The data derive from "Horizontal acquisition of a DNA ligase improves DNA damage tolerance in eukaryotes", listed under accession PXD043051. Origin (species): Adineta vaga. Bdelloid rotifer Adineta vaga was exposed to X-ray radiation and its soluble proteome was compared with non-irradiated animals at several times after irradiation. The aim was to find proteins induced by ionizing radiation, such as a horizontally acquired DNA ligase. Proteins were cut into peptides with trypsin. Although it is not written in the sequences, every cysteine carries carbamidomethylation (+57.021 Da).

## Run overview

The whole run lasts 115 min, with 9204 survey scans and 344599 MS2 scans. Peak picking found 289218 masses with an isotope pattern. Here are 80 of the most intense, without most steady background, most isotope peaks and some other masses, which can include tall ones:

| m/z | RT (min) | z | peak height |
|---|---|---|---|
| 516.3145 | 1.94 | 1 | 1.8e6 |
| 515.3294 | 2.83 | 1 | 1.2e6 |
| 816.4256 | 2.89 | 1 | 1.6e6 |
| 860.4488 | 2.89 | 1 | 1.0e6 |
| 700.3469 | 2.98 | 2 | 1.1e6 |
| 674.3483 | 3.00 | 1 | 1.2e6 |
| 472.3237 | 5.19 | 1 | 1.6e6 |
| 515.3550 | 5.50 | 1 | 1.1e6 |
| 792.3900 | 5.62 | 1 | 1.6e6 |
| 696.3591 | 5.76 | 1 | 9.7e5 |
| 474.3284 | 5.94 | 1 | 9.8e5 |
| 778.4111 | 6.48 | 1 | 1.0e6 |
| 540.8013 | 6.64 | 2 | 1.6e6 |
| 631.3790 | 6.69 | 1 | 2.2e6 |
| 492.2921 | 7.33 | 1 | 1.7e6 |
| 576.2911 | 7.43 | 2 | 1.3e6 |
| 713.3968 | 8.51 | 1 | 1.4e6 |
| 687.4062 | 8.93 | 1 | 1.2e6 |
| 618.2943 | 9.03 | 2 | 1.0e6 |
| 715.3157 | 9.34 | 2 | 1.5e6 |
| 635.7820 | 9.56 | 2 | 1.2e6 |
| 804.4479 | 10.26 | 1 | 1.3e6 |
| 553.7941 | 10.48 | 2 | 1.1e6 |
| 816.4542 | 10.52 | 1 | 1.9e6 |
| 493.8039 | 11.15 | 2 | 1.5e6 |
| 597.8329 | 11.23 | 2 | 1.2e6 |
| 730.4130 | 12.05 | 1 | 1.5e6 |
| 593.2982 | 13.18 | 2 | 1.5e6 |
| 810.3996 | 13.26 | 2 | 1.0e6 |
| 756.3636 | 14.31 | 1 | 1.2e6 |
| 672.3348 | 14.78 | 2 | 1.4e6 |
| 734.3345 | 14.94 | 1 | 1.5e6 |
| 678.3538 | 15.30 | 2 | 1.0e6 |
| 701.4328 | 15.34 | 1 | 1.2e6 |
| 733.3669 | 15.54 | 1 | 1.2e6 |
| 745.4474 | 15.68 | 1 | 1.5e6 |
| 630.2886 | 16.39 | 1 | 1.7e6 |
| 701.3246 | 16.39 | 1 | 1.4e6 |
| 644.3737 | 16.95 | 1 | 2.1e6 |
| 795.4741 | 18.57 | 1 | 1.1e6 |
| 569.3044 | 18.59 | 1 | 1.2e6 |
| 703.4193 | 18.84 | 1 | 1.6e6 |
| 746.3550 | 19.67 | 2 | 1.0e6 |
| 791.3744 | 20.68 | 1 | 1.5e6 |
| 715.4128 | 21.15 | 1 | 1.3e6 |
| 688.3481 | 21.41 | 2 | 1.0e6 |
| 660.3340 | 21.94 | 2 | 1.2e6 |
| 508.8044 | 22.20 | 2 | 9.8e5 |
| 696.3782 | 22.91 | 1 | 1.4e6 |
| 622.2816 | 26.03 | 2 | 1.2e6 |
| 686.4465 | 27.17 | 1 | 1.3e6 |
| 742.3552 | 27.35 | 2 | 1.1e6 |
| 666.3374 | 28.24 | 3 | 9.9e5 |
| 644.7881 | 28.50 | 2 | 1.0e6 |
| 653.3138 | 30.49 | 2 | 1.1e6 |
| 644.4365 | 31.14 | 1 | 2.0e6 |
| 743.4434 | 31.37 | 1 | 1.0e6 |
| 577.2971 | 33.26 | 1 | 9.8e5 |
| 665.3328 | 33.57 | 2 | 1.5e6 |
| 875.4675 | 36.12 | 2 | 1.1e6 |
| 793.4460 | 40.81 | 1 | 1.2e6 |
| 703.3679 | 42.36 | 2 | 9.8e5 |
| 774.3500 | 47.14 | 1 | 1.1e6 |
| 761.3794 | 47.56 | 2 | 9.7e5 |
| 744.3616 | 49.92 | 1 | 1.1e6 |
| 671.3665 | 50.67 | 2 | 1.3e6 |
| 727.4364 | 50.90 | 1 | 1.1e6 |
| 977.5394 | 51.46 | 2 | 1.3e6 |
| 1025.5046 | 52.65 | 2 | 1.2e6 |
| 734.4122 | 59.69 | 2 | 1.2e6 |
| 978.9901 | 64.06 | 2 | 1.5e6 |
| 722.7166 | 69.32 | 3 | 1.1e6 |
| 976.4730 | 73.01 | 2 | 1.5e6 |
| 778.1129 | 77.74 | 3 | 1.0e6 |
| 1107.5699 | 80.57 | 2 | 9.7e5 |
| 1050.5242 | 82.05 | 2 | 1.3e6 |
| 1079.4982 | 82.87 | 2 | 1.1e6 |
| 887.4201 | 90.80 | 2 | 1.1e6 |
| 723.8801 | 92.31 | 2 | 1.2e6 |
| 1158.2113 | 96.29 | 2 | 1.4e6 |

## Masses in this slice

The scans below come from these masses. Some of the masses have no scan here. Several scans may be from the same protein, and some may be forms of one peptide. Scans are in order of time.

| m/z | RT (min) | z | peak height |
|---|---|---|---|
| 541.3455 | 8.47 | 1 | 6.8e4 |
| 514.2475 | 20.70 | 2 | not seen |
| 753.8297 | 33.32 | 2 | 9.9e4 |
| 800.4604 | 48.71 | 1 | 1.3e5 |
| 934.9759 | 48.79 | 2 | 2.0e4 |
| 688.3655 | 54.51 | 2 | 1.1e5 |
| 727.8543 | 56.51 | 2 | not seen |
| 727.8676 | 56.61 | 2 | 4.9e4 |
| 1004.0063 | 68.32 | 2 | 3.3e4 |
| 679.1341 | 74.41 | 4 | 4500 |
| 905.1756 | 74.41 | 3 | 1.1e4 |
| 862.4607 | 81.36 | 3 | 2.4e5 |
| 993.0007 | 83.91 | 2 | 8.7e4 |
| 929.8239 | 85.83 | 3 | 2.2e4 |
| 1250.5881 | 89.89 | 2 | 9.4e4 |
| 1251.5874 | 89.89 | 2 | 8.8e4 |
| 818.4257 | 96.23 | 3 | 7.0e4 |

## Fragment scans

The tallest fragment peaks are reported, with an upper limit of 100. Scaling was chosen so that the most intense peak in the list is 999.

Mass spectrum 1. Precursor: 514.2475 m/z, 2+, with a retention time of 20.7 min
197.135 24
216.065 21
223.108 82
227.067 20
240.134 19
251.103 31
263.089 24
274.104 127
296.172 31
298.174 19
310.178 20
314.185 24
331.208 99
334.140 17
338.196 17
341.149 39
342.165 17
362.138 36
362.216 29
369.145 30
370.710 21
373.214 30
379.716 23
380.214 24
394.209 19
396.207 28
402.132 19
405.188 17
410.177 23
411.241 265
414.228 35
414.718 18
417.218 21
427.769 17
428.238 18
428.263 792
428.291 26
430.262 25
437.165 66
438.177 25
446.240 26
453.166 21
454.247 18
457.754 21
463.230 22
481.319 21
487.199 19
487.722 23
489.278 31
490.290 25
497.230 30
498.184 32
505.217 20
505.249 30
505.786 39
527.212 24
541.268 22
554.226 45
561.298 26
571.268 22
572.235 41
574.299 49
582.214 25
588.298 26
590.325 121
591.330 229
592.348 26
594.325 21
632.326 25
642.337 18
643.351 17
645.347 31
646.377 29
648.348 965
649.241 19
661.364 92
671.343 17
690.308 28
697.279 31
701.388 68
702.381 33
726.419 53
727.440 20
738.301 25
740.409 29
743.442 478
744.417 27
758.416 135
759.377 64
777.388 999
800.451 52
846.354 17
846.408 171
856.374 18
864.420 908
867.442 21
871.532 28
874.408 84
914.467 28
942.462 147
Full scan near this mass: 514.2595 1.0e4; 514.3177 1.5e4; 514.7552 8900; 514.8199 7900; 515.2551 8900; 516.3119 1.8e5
Peptide: YSEGYPGVR (confident)
From: Serine hydroxymethyltransferase (XAT740_LOCUS30530, A0A815G1X6, Adineta ricciae)
Peak assignments: 777.388 [y7] | 648.348 [y6] | 864.420 [y8] | 428.263 [y4] | 411.241 [y4-17] | 591.330 [y5] | 846.408 [y8-18] | 274.104 [internal SEG] | 331.208 [y3] | 223.108 [a2] | 437.165 [b4] | 759.377 [y7-18] | 574.299 [y5-17] | 362.138 [b3-18] | 697.279 [b6] | 251.103 [b2] | 505.249 [parent-18(2+)] | 582.214 [b5-18] | 314.185 [y3-17]

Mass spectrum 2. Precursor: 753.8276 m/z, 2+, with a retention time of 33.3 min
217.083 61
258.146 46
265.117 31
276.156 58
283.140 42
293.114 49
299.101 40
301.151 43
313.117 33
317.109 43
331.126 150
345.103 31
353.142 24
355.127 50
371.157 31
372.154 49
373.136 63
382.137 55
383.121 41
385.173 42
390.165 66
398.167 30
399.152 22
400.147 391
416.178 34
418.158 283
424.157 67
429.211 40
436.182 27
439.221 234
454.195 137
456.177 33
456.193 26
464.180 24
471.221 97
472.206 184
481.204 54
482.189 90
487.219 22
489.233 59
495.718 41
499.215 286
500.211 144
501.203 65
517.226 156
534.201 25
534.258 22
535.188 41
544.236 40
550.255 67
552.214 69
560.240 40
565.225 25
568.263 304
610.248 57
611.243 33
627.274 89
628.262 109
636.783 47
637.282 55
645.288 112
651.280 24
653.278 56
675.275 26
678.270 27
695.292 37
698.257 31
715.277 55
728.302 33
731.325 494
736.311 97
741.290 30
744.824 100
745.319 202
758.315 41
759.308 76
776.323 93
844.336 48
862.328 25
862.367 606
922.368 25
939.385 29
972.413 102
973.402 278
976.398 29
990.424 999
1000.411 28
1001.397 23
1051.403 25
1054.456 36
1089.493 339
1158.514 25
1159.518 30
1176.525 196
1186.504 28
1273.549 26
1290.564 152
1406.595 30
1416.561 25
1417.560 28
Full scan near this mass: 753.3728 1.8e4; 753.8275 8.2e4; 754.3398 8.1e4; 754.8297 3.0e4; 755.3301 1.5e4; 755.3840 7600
Peptide: TDNSIQMYDYEK (confident)
From: a variant or close relative of Serine hydroxymethyltransferase (XAT740_LOCUS30530, A0A815G1X6, Adineta ricciae)
Peak assignments: 400.147 [b4-18] | 1089.493 [y8] | 418.158 [b4] | 439.221 [y3] | 745.319 [parent-17(2+)] | 1176.525 [y9] | 1290.564 [y10] | 331.126 [b3] | 744.824 [parent-18(2+)] | 390.165 [a4] | 217.083 [b2] | 276.156 [y2] | 637.282 [y10-17(2+)] | 636.783 [y10-18(2+)] | 258.146 [y2-18] | 317.109 [internal DNS] | 299.101 [internal DNS-18] | 313.117 [b3-18] | 1159.518 [y9-17] | 976.398 [y7] | 1273.549 [y10-17] | 1051.403 [b9-17] | 1158.514 [y9-18]

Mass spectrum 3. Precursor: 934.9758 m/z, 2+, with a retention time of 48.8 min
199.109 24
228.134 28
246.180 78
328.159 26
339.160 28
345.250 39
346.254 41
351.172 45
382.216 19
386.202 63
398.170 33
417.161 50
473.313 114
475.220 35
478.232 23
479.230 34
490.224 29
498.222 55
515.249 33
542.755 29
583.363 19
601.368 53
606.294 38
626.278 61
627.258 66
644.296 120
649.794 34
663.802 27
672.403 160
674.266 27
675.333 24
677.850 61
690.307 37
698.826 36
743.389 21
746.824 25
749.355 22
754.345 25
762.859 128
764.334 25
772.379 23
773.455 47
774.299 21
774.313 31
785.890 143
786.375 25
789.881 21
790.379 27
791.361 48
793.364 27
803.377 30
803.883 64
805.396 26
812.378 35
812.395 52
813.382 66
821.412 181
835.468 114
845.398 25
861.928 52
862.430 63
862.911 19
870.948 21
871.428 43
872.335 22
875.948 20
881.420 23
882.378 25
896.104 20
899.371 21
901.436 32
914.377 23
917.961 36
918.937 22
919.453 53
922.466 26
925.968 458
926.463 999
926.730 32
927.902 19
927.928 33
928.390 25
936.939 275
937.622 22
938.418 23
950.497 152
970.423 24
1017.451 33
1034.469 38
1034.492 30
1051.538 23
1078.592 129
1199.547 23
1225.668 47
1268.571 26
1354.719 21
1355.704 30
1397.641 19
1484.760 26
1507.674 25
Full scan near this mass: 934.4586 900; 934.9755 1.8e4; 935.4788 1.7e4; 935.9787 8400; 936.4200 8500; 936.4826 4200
Peptide: QVASDEFKT[+27.9949]YAQQVVK (likely); QVAS[+27.9949]DEFKTYAQQVVK (unlikely)
The doubt is over which residue is modified.
From: a variant or close relative of Serine hydroxymethyltransferase (XAT740_LOCUS30530, A0A815G1X6, Adineta ricciae)
Peak assignments, assuming the first: 926.463 [parent-17(2+)] | 925.968 [parent-18(2+)] | 821.412 [y14(2+)] | 672.403 [y6] | 785.890 [y13(2+)] | 762.859 [b13(2+)] | 473.313 [y4] | 835.468 [y7] | 246.180 [y2] | 803.883 [b14-17(2+)] | 386.202 [b4] | 862.430 [y15-17(2+)] | 626.278 [b11-17(2+)] | 601.368 [y5] | 861.928 [b15(2+)] | 812.395 [y14-18(2+)] | 345.250 [y3] | 1034.469 [b9] | 690.307 [b12-17(2+)] | 698.826 [b12(2+)] | 812.378 [b14(2+)] | 1017.451 [b9-17] | 803.377 [b14-18(2+)] | 228.134 [b2] | 328.159 [internal AQQ] | 1268.571 [b11] | 754.345 [b13-17(2+)] | 1507.674 [b13-17] | 870.948 [y15(2+)]

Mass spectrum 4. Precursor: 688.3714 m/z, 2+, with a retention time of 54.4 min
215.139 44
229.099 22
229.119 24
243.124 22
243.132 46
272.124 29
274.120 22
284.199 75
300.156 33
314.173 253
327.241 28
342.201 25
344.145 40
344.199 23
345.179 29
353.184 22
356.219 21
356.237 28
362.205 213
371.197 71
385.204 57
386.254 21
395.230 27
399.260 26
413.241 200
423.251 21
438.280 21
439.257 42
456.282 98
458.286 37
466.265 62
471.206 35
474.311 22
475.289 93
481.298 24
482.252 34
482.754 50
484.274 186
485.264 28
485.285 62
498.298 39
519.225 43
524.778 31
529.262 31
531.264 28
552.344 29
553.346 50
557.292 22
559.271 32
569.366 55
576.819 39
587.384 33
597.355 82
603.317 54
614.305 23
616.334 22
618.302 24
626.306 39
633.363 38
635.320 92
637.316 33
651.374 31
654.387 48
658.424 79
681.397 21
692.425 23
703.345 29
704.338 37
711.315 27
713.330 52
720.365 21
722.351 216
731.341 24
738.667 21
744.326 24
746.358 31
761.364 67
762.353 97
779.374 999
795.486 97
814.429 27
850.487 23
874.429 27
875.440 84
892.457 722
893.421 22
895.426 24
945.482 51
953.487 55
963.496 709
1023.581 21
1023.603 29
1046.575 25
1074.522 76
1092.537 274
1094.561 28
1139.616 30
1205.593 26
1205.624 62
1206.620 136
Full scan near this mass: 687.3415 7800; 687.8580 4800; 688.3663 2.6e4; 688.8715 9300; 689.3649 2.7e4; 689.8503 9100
Peptide: AVLEALGSCLTNK (confident)
From: a variant or close relative of Serine hydroxymethyltransferase (XAT740_LOCUS30530, A0A815G1X6, Adineta ricciae)
Peak assignments: 779.374 [y7] | 892.457 [y8] | 963.496 [y9] | 1092.537 [y10] | 314.173 [internal LEA] | 722.351 [y6] | 362.205 [y3] | 413.241 [b4] | 484.274 [b5] | 456.282 [a5] | 762.353 [y7-17] | 475.289 [y4] | 635.320 [y5] | 875.440 [y8-17] | 597.355 [b6] | 1074.522 [y10-18] | 284.199 [b3] | 761.364 [y7-18] | 1205.624 [y11] | 466.265 [b5-18] | 569.366 [a6] | 603.317 [y11(2+)] | 945.482 [y9-18] | 654.387 [b7] | 243.132 [internal LE] | 215.139 [internal LT] | 704.338 [y6-18] | 482.252 [y9(2+)] | 345.179 [y3-17] | 395.230 [b4-18] | 342.201 [internal VLE] | 344.199 [y3-18]

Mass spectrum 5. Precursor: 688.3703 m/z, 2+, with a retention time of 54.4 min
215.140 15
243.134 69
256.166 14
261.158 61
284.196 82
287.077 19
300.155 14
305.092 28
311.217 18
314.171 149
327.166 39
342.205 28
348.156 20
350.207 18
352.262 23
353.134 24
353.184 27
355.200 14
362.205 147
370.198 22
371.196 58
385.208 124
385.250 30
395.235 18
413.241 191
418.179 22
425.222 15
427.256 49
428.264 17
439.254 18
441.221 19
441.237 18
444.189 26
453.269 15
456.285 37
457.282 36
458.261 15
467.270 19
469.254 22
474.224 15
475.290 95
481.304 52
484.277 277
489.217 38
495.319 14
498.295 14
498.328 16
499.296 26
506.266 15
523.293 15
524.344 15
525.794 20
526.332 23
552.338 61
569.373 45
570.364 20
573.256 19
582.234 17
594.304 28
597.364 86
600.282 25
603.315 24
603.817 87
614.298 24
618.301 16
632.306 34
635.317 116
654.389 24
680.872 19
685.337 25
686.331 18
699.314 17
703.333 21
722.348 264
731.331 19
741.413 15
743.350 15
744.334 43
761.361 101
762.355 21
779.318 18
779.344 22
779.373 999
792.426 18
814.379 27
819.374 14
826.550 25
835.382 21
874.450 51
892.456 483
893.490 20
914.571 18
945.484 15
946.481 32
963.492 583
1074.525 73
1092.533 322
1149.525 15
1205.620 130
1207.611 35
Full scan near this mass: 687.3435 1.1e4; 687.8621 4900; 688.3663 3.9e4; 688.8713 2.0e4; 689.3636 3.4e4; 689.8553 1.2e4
Same precursor as scan 4 and at about the same time. Recurring here: scan 4's y5, y6, y7, y8, y9, y10, y11 and y11(2+).
Peptide: AVLEALGSCLTNK (confident)
From: a variant or close relative of Serine hydroxymethyltransferase (XAT740_LOCUS30530, A0A815G1X6, Adineta ricciae)
Peak assignments: 779.373 [y7] | 963.492 [y9] | 892.456 [y8] | 1092.533 [y10] | 484.277 [b5] | 722.348 [y6] | 413.241 [b4] | 314.171 [internal LEA] | 362.205 [y3] | 1205.620 [y11] | 635.317 [y5] | 761.361 [y7-18] | 475.290 [y4] | 597.364 [b6] | 284.196 [b3] | 1074.525 [y10-18] | 243.134 [internal LE] | 261.158 [y2] | 371.196 [internal EALG] | 874.450 [y8-18] | 427.256 [internal LEAL] | 489.217 [internal CLTN] | 456.285 [a5] | 457.282 [y4-18] | 946.481 [y9-17] | 342.205 [internal VLE] | 305.092 [internal GSC] | 594.304 [y11-18(2+)] | 603.315 [y11(2+)] | 654.389 [b7] | 418.179 [internal LGSC] | 762.355 [y7-17] | 395.235 [b4-18] | 618.301 [y5-17] | 215.140 [internal LT] | 741.413 [b8] | 945.484 [y9-18] | 458.261 [y4-17]

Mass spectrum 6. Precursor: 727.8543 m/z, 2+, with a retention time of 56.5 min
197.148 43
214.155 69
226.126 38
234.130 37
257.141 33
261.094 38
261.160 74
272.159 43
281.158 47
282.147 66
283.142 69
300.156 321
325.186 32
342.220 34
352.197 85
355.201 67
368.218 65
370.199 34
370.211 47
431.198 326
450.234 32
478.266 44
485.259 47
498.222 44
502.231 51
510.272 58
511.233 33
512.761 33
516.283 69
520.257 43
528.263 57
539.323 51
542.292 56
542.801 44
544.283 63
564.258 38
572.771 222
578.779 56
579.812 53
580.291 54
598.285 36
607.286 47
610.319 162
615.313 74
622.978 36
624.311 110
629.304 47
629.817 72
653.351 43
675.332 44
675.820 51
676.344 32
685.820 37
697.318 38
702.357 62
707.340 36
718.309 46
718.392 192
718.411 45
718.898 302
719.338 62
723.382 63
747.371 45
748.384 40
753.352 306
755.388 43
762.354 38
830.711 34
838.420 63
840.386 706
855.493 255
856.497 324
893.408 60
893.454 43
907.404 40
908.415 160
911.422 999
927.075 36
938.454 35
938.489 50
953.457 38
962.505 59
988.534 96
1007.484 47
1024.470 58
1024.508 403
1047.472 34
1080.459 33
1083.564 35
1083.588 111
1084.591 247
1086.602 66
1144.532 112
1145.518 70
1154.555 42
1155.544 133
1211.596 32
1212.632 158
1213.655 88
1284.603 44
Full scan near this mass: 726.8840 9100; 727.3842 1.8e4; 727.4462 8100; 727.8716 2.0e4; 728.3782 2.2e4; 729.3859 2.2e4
Peptide: GLEMIASENFTSR (confident)
From: Serine hydroxymethyltransferase (XAT740_LOCUS30530, A0A815G1X6, Adineta ricciae)
Peak assignments: 911.422 [y8] | 840.386 [y7] | 1024.508 [y9] | 431.198 [b4] | 300.156 [b3] | 753.352 [y6] | 1155.544 [y10] | 624.311 [y5] | 615.313 [b6] | 516.283 [a5] | 282.147 [b3-18] | 544.283 [b5] | 702.357 [b7] | 719.338 [parent-17(2+)] | 893.408 [y8-18] | 510.272 [y4] | 607.286 [y5-17] | 1007.484 [y9-17] | 1284.603 [y11] | 272.159 [a3] | 512.761 [y9(2+)]

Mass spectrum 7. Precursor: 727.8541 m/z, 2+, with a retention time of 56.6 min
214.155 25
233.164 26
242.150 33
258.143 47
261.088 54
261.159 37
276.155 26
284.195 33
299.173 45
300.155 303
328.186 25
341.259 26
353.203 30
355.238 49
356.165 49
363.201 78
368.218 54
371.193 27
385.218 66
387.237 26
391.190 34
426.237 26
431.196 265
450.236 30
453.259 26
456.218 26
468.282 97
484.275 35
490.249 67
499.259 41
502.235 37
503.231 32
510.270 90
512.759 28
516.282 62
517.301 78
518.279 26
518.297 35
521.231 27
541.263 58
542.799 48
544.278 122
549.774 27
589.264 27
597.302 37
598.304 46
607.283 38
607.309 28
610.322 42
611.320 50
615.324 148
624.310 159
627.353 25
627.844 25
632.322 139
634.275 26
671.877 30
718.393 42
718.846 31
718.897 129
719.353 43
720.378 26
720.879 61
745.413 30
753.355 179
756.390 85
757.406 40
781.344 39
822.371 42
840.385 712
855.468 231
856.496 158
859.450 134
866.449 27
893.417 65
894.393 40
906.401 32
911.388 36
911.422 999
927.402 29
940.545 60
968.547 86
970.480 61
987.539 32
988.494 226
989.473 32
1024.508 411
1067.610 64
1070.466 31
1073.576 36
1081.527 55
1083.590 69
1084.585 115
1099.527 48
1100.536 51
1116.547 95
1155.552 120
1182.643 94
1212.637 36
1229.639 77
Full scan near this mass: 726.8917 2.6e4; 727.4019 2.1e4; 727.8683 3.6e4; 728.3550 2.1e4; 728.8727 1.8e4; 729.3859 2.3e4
Same precursor as scan 6 and at about the same time. Recurring here: scan 6's y4, y5, y6, y7, y8, y9, y9(2+) and y10.
Peptide: GLEMIASENFTSR (confident)
From: Serine hydroxymethyltransferase (XAT740_LOCUS30530, A0A815G1X6, Adineta ricciae)
Peak assignments: 911.422 [y8] | 840.385 [y7] | 1024.508 [y9] | 300.155 [b3] | 431.196 [b4] | 753.355 [y6] | 624.310 [y5] | 615.324 [b6] | 544.278 [b5] | 1155.552 [y10] | 510.270 [y4] | 363.201 [y3] | 893.417 [y8-18] | 516.282 [a5] | 719.353 [parent-18(2+)+i] | 822.371 [y7-18] | 894.393 [y8-17] | 607.283 [y5-17] | 597.302 [b6-18] | 718.846 [parent-18(2+)] | 512.759 [y9(2+)] | 634.275 [y11-17(2+)] | 456.218 [y8(2+)]

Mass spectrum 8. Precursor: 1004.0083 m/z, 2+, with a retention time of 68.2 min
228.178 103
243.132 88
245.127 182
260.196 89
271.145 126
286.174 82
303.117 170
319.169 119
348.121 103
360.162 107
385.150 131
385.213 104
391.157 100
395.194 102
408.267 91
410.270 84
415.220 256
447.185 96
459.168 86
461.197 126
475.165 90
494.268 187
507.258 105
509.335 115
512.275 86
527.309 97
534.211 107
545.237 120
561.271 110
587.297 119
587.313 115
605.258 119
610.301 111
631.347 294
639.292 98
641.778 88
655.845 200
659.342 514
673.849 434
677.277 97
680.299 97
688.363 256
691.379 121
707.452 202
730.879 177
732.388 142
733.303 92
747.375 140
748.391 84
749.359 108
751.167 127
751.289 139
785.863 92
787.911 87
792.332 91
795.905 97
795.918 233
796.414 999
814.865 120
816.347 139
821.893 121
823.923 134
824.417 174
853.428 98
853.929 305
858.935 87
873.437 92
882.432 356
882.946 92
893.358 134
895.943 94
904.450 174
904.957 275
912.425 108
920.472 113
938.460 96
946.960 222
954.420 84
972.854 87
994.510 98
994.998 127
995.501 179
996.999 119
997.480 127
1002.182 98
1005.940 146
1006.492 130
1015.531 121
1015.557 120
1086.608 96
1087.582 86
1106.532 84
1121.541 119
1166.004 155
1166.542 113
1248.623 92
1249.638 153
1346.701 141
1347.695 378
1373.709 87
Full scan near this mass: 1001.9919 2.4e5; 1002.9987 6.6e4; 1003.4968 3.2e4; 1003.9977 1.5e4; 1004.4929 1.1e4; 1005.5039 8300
Peptide: VVADPFQYADIVTTTTHK via the M+1 peak (possible)
From: a variant or close relative of Serine hydroxymethyltransferase (XAT740_LOCUS30530, A0A815G1X6, Adineta ricciae), if the peptide is right
Peak assignments: 904.957 [y16(2+)+i] | 688.363 [y6] | 995.501 [parent-17(2+)+i] | 904.450 [y16(2+)] | 1249.638 [y11] | 994.998 [parent-17(2+)] | 1015.531 [y9] | 587.313 [y5] | 385.213 [b4] | 994.510 [parent-18(2+)] | 895.943 [y16-17(2+)] | 1106.532 [b10]

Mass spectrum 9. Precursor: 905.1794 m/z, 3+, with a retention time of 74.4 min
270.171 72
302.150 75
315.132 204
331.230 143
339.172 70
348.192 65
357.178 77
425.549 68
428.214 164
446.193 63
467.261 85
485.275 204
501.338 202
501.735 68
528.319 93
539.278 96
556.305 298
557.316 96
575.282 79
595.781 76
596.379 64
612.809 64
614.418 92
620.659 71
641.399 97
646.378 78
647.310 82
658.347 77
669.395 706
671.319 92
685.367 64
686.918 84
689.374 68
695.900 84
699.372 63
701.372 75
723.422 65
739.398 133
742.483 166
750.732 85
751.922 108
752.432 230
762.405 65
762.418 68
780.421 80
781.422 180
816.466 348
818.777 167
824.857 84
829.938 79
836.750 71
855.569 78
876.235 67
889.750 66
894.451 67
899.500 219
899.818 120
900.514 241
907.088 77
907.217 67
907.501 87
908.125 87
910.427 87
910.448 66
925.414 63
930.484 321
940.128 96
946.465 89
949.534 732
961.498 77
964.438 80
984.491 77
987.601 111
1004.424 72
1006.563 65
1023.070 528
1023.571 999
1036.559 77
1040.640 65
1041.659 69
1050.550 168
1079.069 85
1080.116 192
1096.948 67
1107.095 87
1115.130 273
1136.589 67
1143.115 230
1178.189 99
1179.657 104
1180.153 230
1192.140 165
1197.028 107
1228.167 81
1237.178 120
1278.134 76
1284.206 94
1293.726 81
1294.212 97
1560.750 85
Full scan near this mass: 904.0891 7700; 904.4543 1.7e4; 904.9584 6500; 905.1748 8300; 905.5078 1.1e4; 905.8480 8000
Peptide: KINEAIFPGLQGGPHNNAIGAIAVALK (confident)
From: a variant or close relative of Serine hydroxymethyltransferase (XAT740_LOCUS30530, A0A815G1X6, Adineta ricciae)
Peak assignments: 1023.571 [y21(2+)+i] | 949.534 [y20(2+)] | 669.395 [b6] | 1023.070 [y21(2+)] | 816.466 [b7] | 556.305 [b5] | 1115.130 [y23(2+)] | 1180.153 [y24(2+)+i] | 899.500 [parent-17(3+)] | 315.132 [internal NEA] | 485.275 [b4] | 501.338 [y5] | 1050.550 [b21(2+)] | 742.483 [y8] | 1192.140 [b24(2+)] | 428.214 [internal INEA] | 331.230 [y3] | 751.922 [y16(2+)] | 1179.657 [y24(2+)] | 641.399 [a6] | 539.278 [b5-17] | 1284.206 [b26(2+)] | 614.418 [y6] | 1107.095 [b22(2+)] | 467.261 [b4-18] | 1228.167 [y25-17(2+)] | 780.421 [b15(2+)] | 646.378 [y13(2+)] | 855.569 [y9] | 357.178 [internal INE] | 302.150 [internal FPG] | 894.451 [b17(2+)] | 723.422 [y15(2+)] | 1040.640 [y11]

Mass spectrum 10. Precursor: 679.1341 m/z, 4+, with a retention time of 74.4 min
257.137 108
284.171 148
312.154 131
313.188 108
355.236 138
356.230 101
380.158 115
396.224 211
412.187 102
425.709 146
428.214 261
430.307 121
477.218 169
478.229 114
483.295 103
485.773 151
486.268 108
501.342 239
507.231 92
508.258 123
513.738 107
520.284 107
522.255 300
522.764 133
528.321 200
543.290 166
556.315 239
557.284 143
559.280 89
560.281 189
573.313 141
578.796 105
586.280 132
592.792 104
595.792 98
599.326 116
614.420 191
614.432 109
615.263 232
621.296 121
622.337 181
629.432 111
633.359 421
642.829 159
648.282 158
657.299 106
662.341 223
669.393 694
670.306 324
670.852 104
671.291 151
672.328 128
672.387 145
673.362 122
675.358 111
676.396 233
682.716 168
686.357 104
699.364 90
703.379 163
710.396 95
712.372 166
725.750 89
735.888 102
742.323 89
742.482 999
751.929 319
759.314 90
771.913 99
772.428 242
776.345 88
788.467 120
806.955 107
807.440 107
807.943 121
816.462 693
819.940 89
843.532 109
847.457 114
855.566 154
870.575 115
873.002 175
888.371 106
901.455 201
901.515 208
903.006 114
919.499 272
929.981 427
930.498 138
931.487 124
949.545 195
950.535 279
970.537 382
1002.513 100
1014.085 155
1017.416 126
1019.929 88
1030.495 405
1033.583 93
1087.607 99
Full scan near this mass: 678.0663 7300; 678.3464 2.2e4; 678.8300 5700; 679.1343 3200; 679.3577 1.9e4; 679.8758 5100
The same neutral mass as scan 9, at another charge and at about the same time. Recurring here: that scan's b6, b7, y5, y6, y8, y9, y16(2+) and y20(2+).
Peptide: KINEAIFPGLQGGPHNNAIGAIAVALK (probable)
From: a variant or close relative of Serine hydroxymethyltransferase (XAT740_LOCUS30530, A0A815G1X6, Adineta ricciae)
Peak assignments: 742.482 [y8] | 669.393 [b6] | 816.462 [b7] | 929.981 [b18(2+)] | 633.359 [y20(3+)] | 970.537 [b9] | 751.929 [y16(2+)] | 428.214 [internal INEA] | 501.342 [y5] | 556.315 [b5] | 396.224 [internal PGLQ] | 949.545 [y20(2+)] | 614.420 [y6] | 703.379 [b14-17(2+)] | 855.566 [y9] | 485.773 [b9(2+)] | 355.236 [internal IGAI] | 430.307 [y4] | 807.943 [y17-17(2+)+i] | 788.467 [a7] | 313.188 [internal AIGA] | 807.440 [y17-17(2+)] | 356.230 [b3] | 771.913 [b15-17(2+)]

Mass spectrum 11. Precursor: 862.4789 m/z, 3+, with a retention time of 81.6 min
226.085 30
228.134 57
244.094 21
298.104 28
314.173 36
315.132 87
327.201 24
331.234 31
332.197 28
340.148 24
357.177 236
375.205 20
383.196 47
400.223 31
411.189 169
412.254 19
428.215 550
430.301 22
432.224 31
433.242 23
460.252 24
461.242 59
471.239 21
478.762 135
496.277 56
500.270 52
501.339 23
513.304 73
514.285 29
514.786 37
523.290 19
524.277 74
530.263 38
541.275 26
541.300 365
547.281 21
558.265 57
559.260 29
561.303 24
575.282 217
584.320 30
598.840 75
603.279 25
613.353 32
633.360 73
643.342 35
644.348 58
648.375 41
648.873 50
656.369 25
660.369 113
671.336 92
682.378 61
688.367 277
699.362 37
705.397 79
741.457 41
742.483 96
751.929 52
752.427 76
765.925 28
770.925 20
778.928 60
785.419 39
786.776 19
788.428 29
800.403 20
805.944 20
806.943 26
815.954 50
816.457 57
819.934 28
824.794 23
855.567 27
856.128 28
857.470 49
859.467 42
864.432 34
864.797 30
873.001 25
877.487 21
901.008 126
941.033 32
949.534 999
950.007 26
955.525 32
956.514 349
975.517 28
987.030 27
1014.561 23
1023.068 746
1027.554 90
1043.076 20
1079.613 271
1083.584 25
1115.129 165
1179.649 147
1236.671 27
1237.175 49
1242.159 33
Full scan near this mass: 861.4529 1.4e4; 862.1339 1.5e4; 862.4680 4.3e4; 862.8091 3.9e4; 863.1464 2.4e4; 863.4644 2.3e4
Against scan 10, the neutral mass is about 128.09 Da lighter. The peaks in common include scan 10's y4, y5, y8, y9, y16(2+) and y20(2+). Shifted by that mass: that scan's b3 to 228.134 (b2 here), b5 to 428.215 (b4 here), b6 to 541.300 (b5 here), b7 to 688.367 (b6 here).
Peptide: INEAIFPGLQGGPHNNAIGAIAVALK (confident)
From: a variant or close relative of Serine hydroxymethyltransferase (XAT740_LOCUS30530, A0A815G1X6, Adineta ricciae)
Peak assignments: 949.534 [y20(2+)] | 1023.068 [y21(2+)] | 428.215 [b4] | 541.300 [b5] | 688.367 [b6] | 1079.613 [y22(2+)] | 357.177 [b3] | 411.189 [b4-17] | 1115.129 [y23(2+)] | 1179.649 [y24(2+)] | 901.008 [y19(2+)] | 660.369 [a6] | 742.483 [y8] | 671.336 [b6-17] | 315.132 [internal NEA] | 752.427 [y16(2+)+i] | 524.277 [b5-17] | 513.304 [a5] | 461.242 [internal EAIF] | 816.457 [y17(2+)+i] | 228.134 [b2] | 751.929 [y16(2+)] | 815.954 [y17(2+)] | 1237.175 [y25(2+)+i] | 785.419 [b7] | 314.173 [internal EAI] | 955.525 [b9] | 331.234 [y3] | 332.197 [internal AIF] | 1236.671 [y25(2+)] | 855.567 [y9] | 1083.584 [b10] | 340.148 [b3-17] | 501.339 [y5] | 1014.561 [y21-17(2+)] | 430.301 [y4] | 244.094 [internal NE] | 523.290 [b5-18]

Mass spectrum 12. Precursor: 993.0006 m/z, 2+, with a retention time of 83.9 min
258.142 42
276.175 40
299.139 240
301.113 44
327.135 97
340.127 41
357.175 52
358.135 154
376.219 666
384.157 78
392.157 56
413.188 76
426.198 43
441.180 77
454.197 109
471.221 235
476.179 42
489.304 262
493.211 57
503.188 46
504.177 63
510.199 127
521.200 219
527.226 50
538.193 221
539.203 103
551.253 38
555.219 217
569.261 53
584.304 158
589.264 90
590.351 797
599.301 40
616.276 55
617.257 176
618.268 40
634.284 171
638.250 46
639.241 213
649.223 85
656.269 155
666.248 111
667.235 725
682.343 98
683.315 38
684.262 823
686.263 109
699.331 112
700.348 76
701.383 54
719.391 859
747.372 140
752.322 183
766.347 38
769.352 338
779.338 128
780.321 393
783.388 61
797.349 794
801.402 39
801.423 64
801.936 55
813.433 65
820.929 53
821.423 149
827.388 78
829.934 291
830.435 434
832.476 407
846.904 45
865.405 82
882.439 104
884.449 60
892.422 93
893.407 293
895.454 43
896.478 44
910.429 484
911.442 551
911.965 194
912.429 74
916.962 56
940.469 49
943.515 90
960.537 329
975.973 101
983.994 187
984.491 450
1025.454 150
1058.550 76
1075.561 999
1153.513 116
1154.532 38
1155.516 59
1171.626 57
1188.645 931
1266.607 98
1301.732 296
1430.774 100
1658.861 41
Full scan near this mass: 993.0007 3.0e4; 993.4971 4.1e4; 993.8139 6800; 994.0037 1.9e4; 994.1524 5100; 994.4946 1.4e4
Peptide: YYGGNEIIDQIETLTQK (confident)
From: Serine hydroxymethyltransferase (XAT740_LOCUS30530, A0A815G1X6, Adineta ricciae)
Peak assignments: 1075.561 [y9] | 1188.645 [y10] | 719.391 [y6] | 684.262 [b6] | 590.351 [y5] | 797.349 [b7] | 667.235 [b6-17] | 376.219 [y3] | 910.429 [b8] | 984.491 [parent-17(2+)] | 830.435 [y15(2+)+i] | 832.476 [y7] | 780.321 [b7-17] | 769.352 [a7] | 960.537 [y8] | 1301.732 [y11] | 893.407 [b8-17] | 829.934 [y15(2+)] | 489.304 [y4] | 299.139 [a2] | 538.193 [b5-17] | 555.219 [b5] | 983.994 [parent-18(2+)] | 656.269 [a6] | 358.135 [internal GGNE] | 1025.454 [b9] | 821.423 [y15-17(2+)] | 779.338 [b7-18] | 1153.513 [b10] | 666.248 [b6-18] | 882.439 [a8] | 1430.774 [y12] | 1266.607 [b11] | 327.135 [b2] | 892.422 [b8-18] | 943.515 [y8-17] | 384.157 [b3] | 441.180 [b4] | 801.423 [y14(2+)] | 1171.626 [y10-17] | 392.157 [internal YGGN] | 701.383 [y6-18] | 820.929 [y15-18(2+)] | 357.175 [internal NEI] | 527.226 [a5] | 301.113 [internal GNE] | 258.142 [y2-17] | 1658.861 [y15]

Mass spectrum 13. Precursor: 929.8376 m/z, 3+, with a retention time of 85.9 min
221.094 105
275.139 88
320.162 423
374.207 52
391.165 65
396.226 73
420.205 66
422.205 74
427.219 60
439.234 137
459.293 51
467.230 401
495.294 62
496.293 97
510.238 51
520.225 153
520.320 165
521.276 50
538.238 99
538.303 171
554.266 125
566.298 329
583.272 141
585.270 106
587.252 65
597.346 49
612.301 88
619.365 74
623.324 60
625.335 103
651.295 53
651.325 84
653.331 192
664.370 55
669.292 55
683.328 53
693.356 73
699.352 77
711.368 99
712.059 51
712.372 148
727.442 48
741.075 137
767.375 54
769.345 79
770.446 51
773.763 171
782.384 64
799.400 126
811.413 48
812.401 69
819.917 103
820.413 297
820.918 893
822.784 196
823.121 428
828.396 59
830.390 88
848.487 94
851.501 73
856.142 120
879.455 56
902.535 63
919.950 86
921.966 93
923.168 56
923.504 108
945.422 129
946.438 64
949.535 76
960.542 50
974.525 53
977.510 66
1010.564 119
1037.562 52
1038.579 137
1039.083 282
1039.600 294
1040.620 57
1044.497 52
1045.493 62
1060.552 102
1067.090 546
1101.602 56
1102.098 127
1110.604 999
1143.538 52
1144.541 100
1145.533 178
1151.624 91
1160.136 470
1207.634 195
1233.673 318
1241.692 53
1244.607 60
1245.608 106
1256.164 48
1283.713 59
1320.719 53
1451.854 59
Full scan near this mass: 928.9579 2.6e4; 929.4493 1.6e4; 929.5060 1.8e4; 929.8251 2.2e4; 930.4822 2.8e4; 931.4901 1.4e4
Peptide: GYTFVSGGTDTHLALLDLRPLGLDGAK (probable)
From: a variant or close relative of Serine hydroxymethyltransferase (XAT740_LOCUS30530, A0A815G1X6, Adineta ricciae)
Peak assignments: 1110.604 [y22(2+)] | 1067.090 [y21(2+)] | 1160.136 [y23(2+)] | 823.121 [y24(3+)+i] | 1233.673 [y24(2+)] | 1039.083 [y20(2+)+i] | 822.784 [y24(3+)] | 520.320 [y10(2+)] | 1038.579 [y20(2+)] | 1102.098 [y22-17(2+)] | 221.094 [b2] | 1151.624 [y23-17(2+)] | 769.345 [b8] | 851.501 [y16(2+)] | 1451.854 [y14] | 1101.602 [y22-18(2+)] | 770.446 [y8]

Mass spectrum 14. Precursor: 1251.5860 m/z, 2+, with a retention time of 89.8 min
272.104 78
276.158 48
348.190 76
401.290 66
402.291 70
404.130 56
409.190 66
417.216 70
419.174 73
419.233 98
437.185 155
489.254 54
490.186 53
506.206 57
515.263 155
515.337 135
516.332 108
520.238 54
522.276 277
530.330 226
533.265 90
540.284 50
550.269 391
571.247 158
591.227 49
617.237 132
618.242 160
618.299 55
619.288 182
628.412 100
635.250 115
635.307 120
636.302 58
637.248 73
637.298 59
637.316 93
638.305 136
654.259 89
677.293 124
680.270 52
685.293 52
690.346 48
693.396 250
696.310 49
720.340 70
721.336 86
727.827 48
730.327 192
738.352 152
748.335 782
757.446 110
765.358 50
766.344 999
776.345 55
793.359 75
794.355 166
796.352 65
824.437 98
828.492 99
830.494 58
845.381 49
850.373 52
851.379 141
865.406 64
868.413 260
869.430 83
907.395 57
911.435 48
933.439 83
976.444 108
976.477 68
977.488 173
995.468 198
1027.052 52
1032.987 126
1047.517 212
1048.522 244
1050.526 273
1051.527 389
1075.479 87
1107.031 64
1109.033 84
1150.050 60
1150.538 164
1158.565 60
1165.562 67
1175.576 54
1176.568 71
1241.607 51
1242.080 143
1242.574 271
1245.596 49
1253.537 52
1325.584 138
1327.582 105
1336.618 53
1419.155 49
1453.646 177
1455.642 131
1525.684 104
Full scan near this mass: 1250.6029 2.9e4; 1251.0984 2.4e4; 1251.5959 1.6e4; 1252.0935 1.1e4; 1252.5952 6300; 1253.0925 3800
Peptide: MASFLSEPLAQCDPEM[+15.9949]YELVR (probable)
From: Serine hydroxymethyltransferase (XAT740_LOCUS30530, A0A815G1X6, Adineta ricciae)
Peak assignments: 766.344 [b7] | 748.335 [b7-18] | 550.269 [b5] | 522.276 [a5] | 1242.574 [parent-18(2+)] | 1048.522 [b10+i] | 1047.517 [b10] | 619.288 [b6-18] | 1150.538 [y19(2+)] | 437.185 [b4] | 738.352 [a7] | 1455.642 [y11] | 1327.582 [y10] | 933.439 [y15(2+)] | 272.104 [b3-18] | 348.190 [internal SFL] | 419.174 [b4-18] | 976.477 [b9] | 409.190 [a4] | 1107.031 [y18(2+)] | 1158.565 [b11-17] | 637.298 [b6] | 1175.576 [b11] | 685.293 [internal PLAQCD] | 845.381 [b8-18]

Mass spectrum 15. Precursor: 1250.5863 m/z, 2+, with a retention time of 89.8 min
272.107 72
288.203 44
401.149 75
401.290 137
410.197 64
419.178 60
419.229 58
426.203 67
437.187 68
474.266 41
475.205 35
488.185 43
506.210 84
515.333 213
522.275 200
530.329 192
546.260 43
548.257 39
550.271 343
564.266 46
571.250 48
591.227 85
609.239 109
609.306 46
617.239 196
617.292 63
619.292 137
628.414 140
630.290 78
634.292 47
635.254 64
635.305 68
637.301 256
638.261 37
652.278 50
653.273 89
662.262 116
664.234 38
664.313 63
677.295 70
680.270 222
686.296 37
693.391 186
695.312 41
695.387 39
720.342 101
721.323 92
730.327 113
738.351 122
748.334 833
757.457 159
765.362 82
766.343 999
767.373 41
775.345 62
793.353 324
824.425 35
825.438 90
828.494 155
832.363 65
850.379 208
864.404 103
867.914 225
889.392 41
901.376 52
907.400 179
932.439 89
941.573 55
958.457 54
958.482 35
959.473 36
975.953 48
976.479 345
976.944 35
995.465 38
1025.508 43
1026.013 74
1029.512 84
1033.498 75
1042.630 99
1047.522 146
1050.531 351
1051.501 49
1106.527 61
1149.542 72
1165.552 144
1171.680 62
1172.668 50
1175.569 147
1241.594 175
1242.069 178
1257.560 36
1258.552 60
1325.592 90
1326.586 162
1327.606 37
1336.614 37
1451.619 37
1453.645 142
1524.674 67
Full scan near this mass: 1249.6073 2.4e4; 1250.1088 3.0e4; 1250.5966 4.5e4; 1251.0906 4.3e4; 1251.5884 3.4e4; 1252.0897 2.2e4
Against scan 14, the neutral mass is about 2.00 Da lighter. Recurring here: that scan's b4, b5, b6, b7, b9, b10 and b11. Shifted by that mass, divided by the ion's charge: that scan's y10 to 1325.592, y11 to 1453.645, y15(2+) to 932.439, y19(2+) to 1149.542.
Peptide: MASFLSEPLAQCDPEMYELVR[+14.0157] (probable)
From: Serine hydroxymethyltransferase (XAT740_LOCUS30530, A0A815G1X6, Adineta ricciae)
Peak assignments: 766.343 [b7] | 748.334 [b7-18] | 1050.531 [y8] | 976.479 [b9] | 550.271 [b5] | 637.301 [b6] | 867.914 [y14(2+)] | 522.275 [a5] | 530.329 [y4] | 693.391 [y5] | 1242.069 [parent-17(2+)] | 1241.594 [parent-18(2+)] | 1175.569 [b11] | 1047.522 [b10] | 1165.552 [y9] | 1453.645 [y11] | 619.292 [b6-18] | 401.290 [y3] | 738.351 [a7] | 1325.592 [y10] | 932.439 [y15(2+)] | 1029.512 [b10-18] | 1033.498 [y8-17] | 272.107 [b3-18] | 1149.542 [y19(2+)] | 437.187 [b4] | 1524.674 [y12] | 419.178 [b4-18] | 419.229 [internal ASFL] | 975.953 [y16(2+)] | 609.306 [a6] | 288.203 [y2] | 824.425 [y6] | 958.482 [b9-18]

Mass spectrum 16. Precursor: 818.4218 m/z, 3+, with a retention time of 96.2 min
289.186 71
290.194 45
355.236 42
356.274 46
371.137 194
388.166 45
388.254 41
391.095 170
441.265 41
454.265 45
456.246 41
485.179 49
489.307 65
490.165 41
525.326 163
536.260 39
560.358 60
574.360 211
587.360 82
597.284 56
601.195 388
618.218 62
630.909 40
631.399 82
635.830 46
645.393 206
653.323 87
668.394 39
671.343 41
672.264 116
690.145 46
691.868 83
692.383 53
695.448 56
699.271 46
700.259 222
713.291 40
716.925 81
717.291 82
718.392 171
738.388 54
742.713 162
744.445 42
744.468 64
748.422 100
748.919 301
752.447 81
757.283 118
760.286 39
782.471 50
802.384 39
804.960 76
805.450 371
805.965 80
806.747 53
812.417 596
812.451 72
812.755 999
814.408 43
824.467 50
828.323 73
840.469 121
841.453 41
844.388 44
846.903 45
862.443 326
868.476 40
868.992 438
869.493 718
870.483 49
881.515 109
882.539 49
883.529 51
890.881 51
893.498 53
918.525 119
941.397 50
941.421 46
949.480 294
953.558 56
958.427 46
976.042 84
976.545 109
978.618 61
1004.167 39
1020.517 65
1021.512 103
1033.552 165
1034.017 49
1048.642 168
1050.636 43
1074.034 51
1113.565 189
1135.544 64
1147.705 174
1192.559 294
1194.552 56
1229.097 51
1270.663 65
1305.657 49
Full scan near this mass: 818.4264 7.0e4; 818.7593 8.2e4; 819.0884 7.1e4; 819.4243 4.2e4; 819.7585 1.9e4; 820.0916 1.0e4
Peptide: QICDDVGAVLLADMAHVSGLVAAK (probable)
From: a variant or close relative of Serine hydroxymethyltransferase (XAT740_LOCUS30530, A0A815G1X6, Adineta ricciae)
Peak assignments: 812.755 [parent-17(3+)] | 812.417 [parent-18(3+)] | 645.393 [y7] | 881.515 [y9] | 748.422 [y15(2+)] | 691.868 [y14(2+)] | 289.186 [y3] | 744.468 [y8] | 1074.034 [b21-18(2+)] | 824.467 [y17-18(2+)] | 941.397 [b9-17] | 958.427 [b9] | 846.903 [b16-17(2+)] | 441.265 [y9(2+)] | 388.254 [y4] | 713.291 [b6-18]
Likely also present: IKLPLESPVAVIGDASGSMEVAIR [z=3] - 718.392 [y6] | 862.443 [y8] | 949.480 [y9] | 1020.517 [y10] | 1048.642 [b10] | 1135.544 [y11] | 1147.705 [b11] | 1192.559 [y12]

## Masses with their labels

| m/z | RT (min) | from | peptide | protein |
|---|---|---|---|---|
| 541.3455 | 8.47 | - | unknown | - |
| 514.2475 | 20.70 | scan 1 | YSEGYPGVR | Serine hydroxymethyltransferase (A0A815G1X6) |
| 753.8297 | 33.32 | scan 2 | TDNSIQMYDYEK | a variant or close relative of Serine hydroxymethyltransferase (A0A815G1X6) |
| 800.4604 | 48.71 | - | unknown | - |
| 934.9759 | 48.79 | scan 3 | QVASDEFKT[+27.9949]YAQQVVK (site uncertain) | a variant or close relative of Serine hydroxymethyltransferase (A0A815G1X6) |
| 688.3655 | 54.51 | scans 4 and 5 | AVLEALGSCLTNK | a variant or close relative of Serine hydroxymethyltransferase (A0A815G1X6) |
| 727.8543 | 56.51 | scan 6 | GLEMIASENFTSR | Serine hydroxymethyltransferase (A0A815G1X6) |
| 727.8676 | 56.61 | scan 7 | GLEMIASENFTSR | Serine hydroxymethyltransferase (A0A815G1X6) |
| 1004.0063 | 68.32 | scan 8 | VVADPFQYADIVTTTTHK via the M+1 peak (only a guess) | a variant or close relative of Serine hydroxymethyltransferase (A0A815G1X6), if the peptide is right |
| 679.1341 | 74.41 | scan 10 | KINEAIFPGLQGGPHNNAIGAIAVALK | a variant or close relative of Serine hydroxymethyltransferase (A0A815G1X6) |
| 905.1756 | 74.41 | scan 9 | KINEAIFPGLQGGPHNNAIGAIAVALK | a variant or close relative of Serine hydroxymethyltransferase (A0A815G1X6) |
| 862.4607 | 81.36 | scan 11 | INEAIFPGLQGGPHNNAIGAIAVALK | a variant or close relative of Serine hydroxymethyltransferase (A0A815G1X6) |
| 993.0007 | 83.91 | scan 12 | YYGGNEIIDQIETLTQK | Serine hydroxymethyltransferase (A0A815G1X6) |
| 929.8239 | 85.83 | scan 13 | GYTFVSGGTDTHLALLDLRPLGLDGAK | a variant or close relative of Serine hydroxymethyltransferase (A0A815G1X6) |
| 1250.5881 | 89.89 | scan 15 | MASFLSEPLAQCDPEMYELVR[+14.0157] | Serine hydroxymethyltransferase (A0A815G1X6) |
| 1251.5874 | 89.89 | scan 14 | MASFLSEPLAQCDPEM[+15.9949]YELVR | Serine hydroxymethyltransferase (A0A815G1X6) |
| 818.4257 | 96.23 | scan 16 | QICDDVGAVLLADMAHVSGLVAAK | a variant or close relative of Serine hydroxymethyltransferase (A0A815G1X6) |

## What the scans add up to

- Scans 1, 2, 3, 4, 5, 6, 7, 9, 10, 11, 12, 13, 14, 15 and 16: 11 peptides of Serine hydroxymethyltransferase (XAT740_LOCUS30530, A0A815G1X6, Adineta ricciae) or of its close relatives. Scan 8 may belong here too.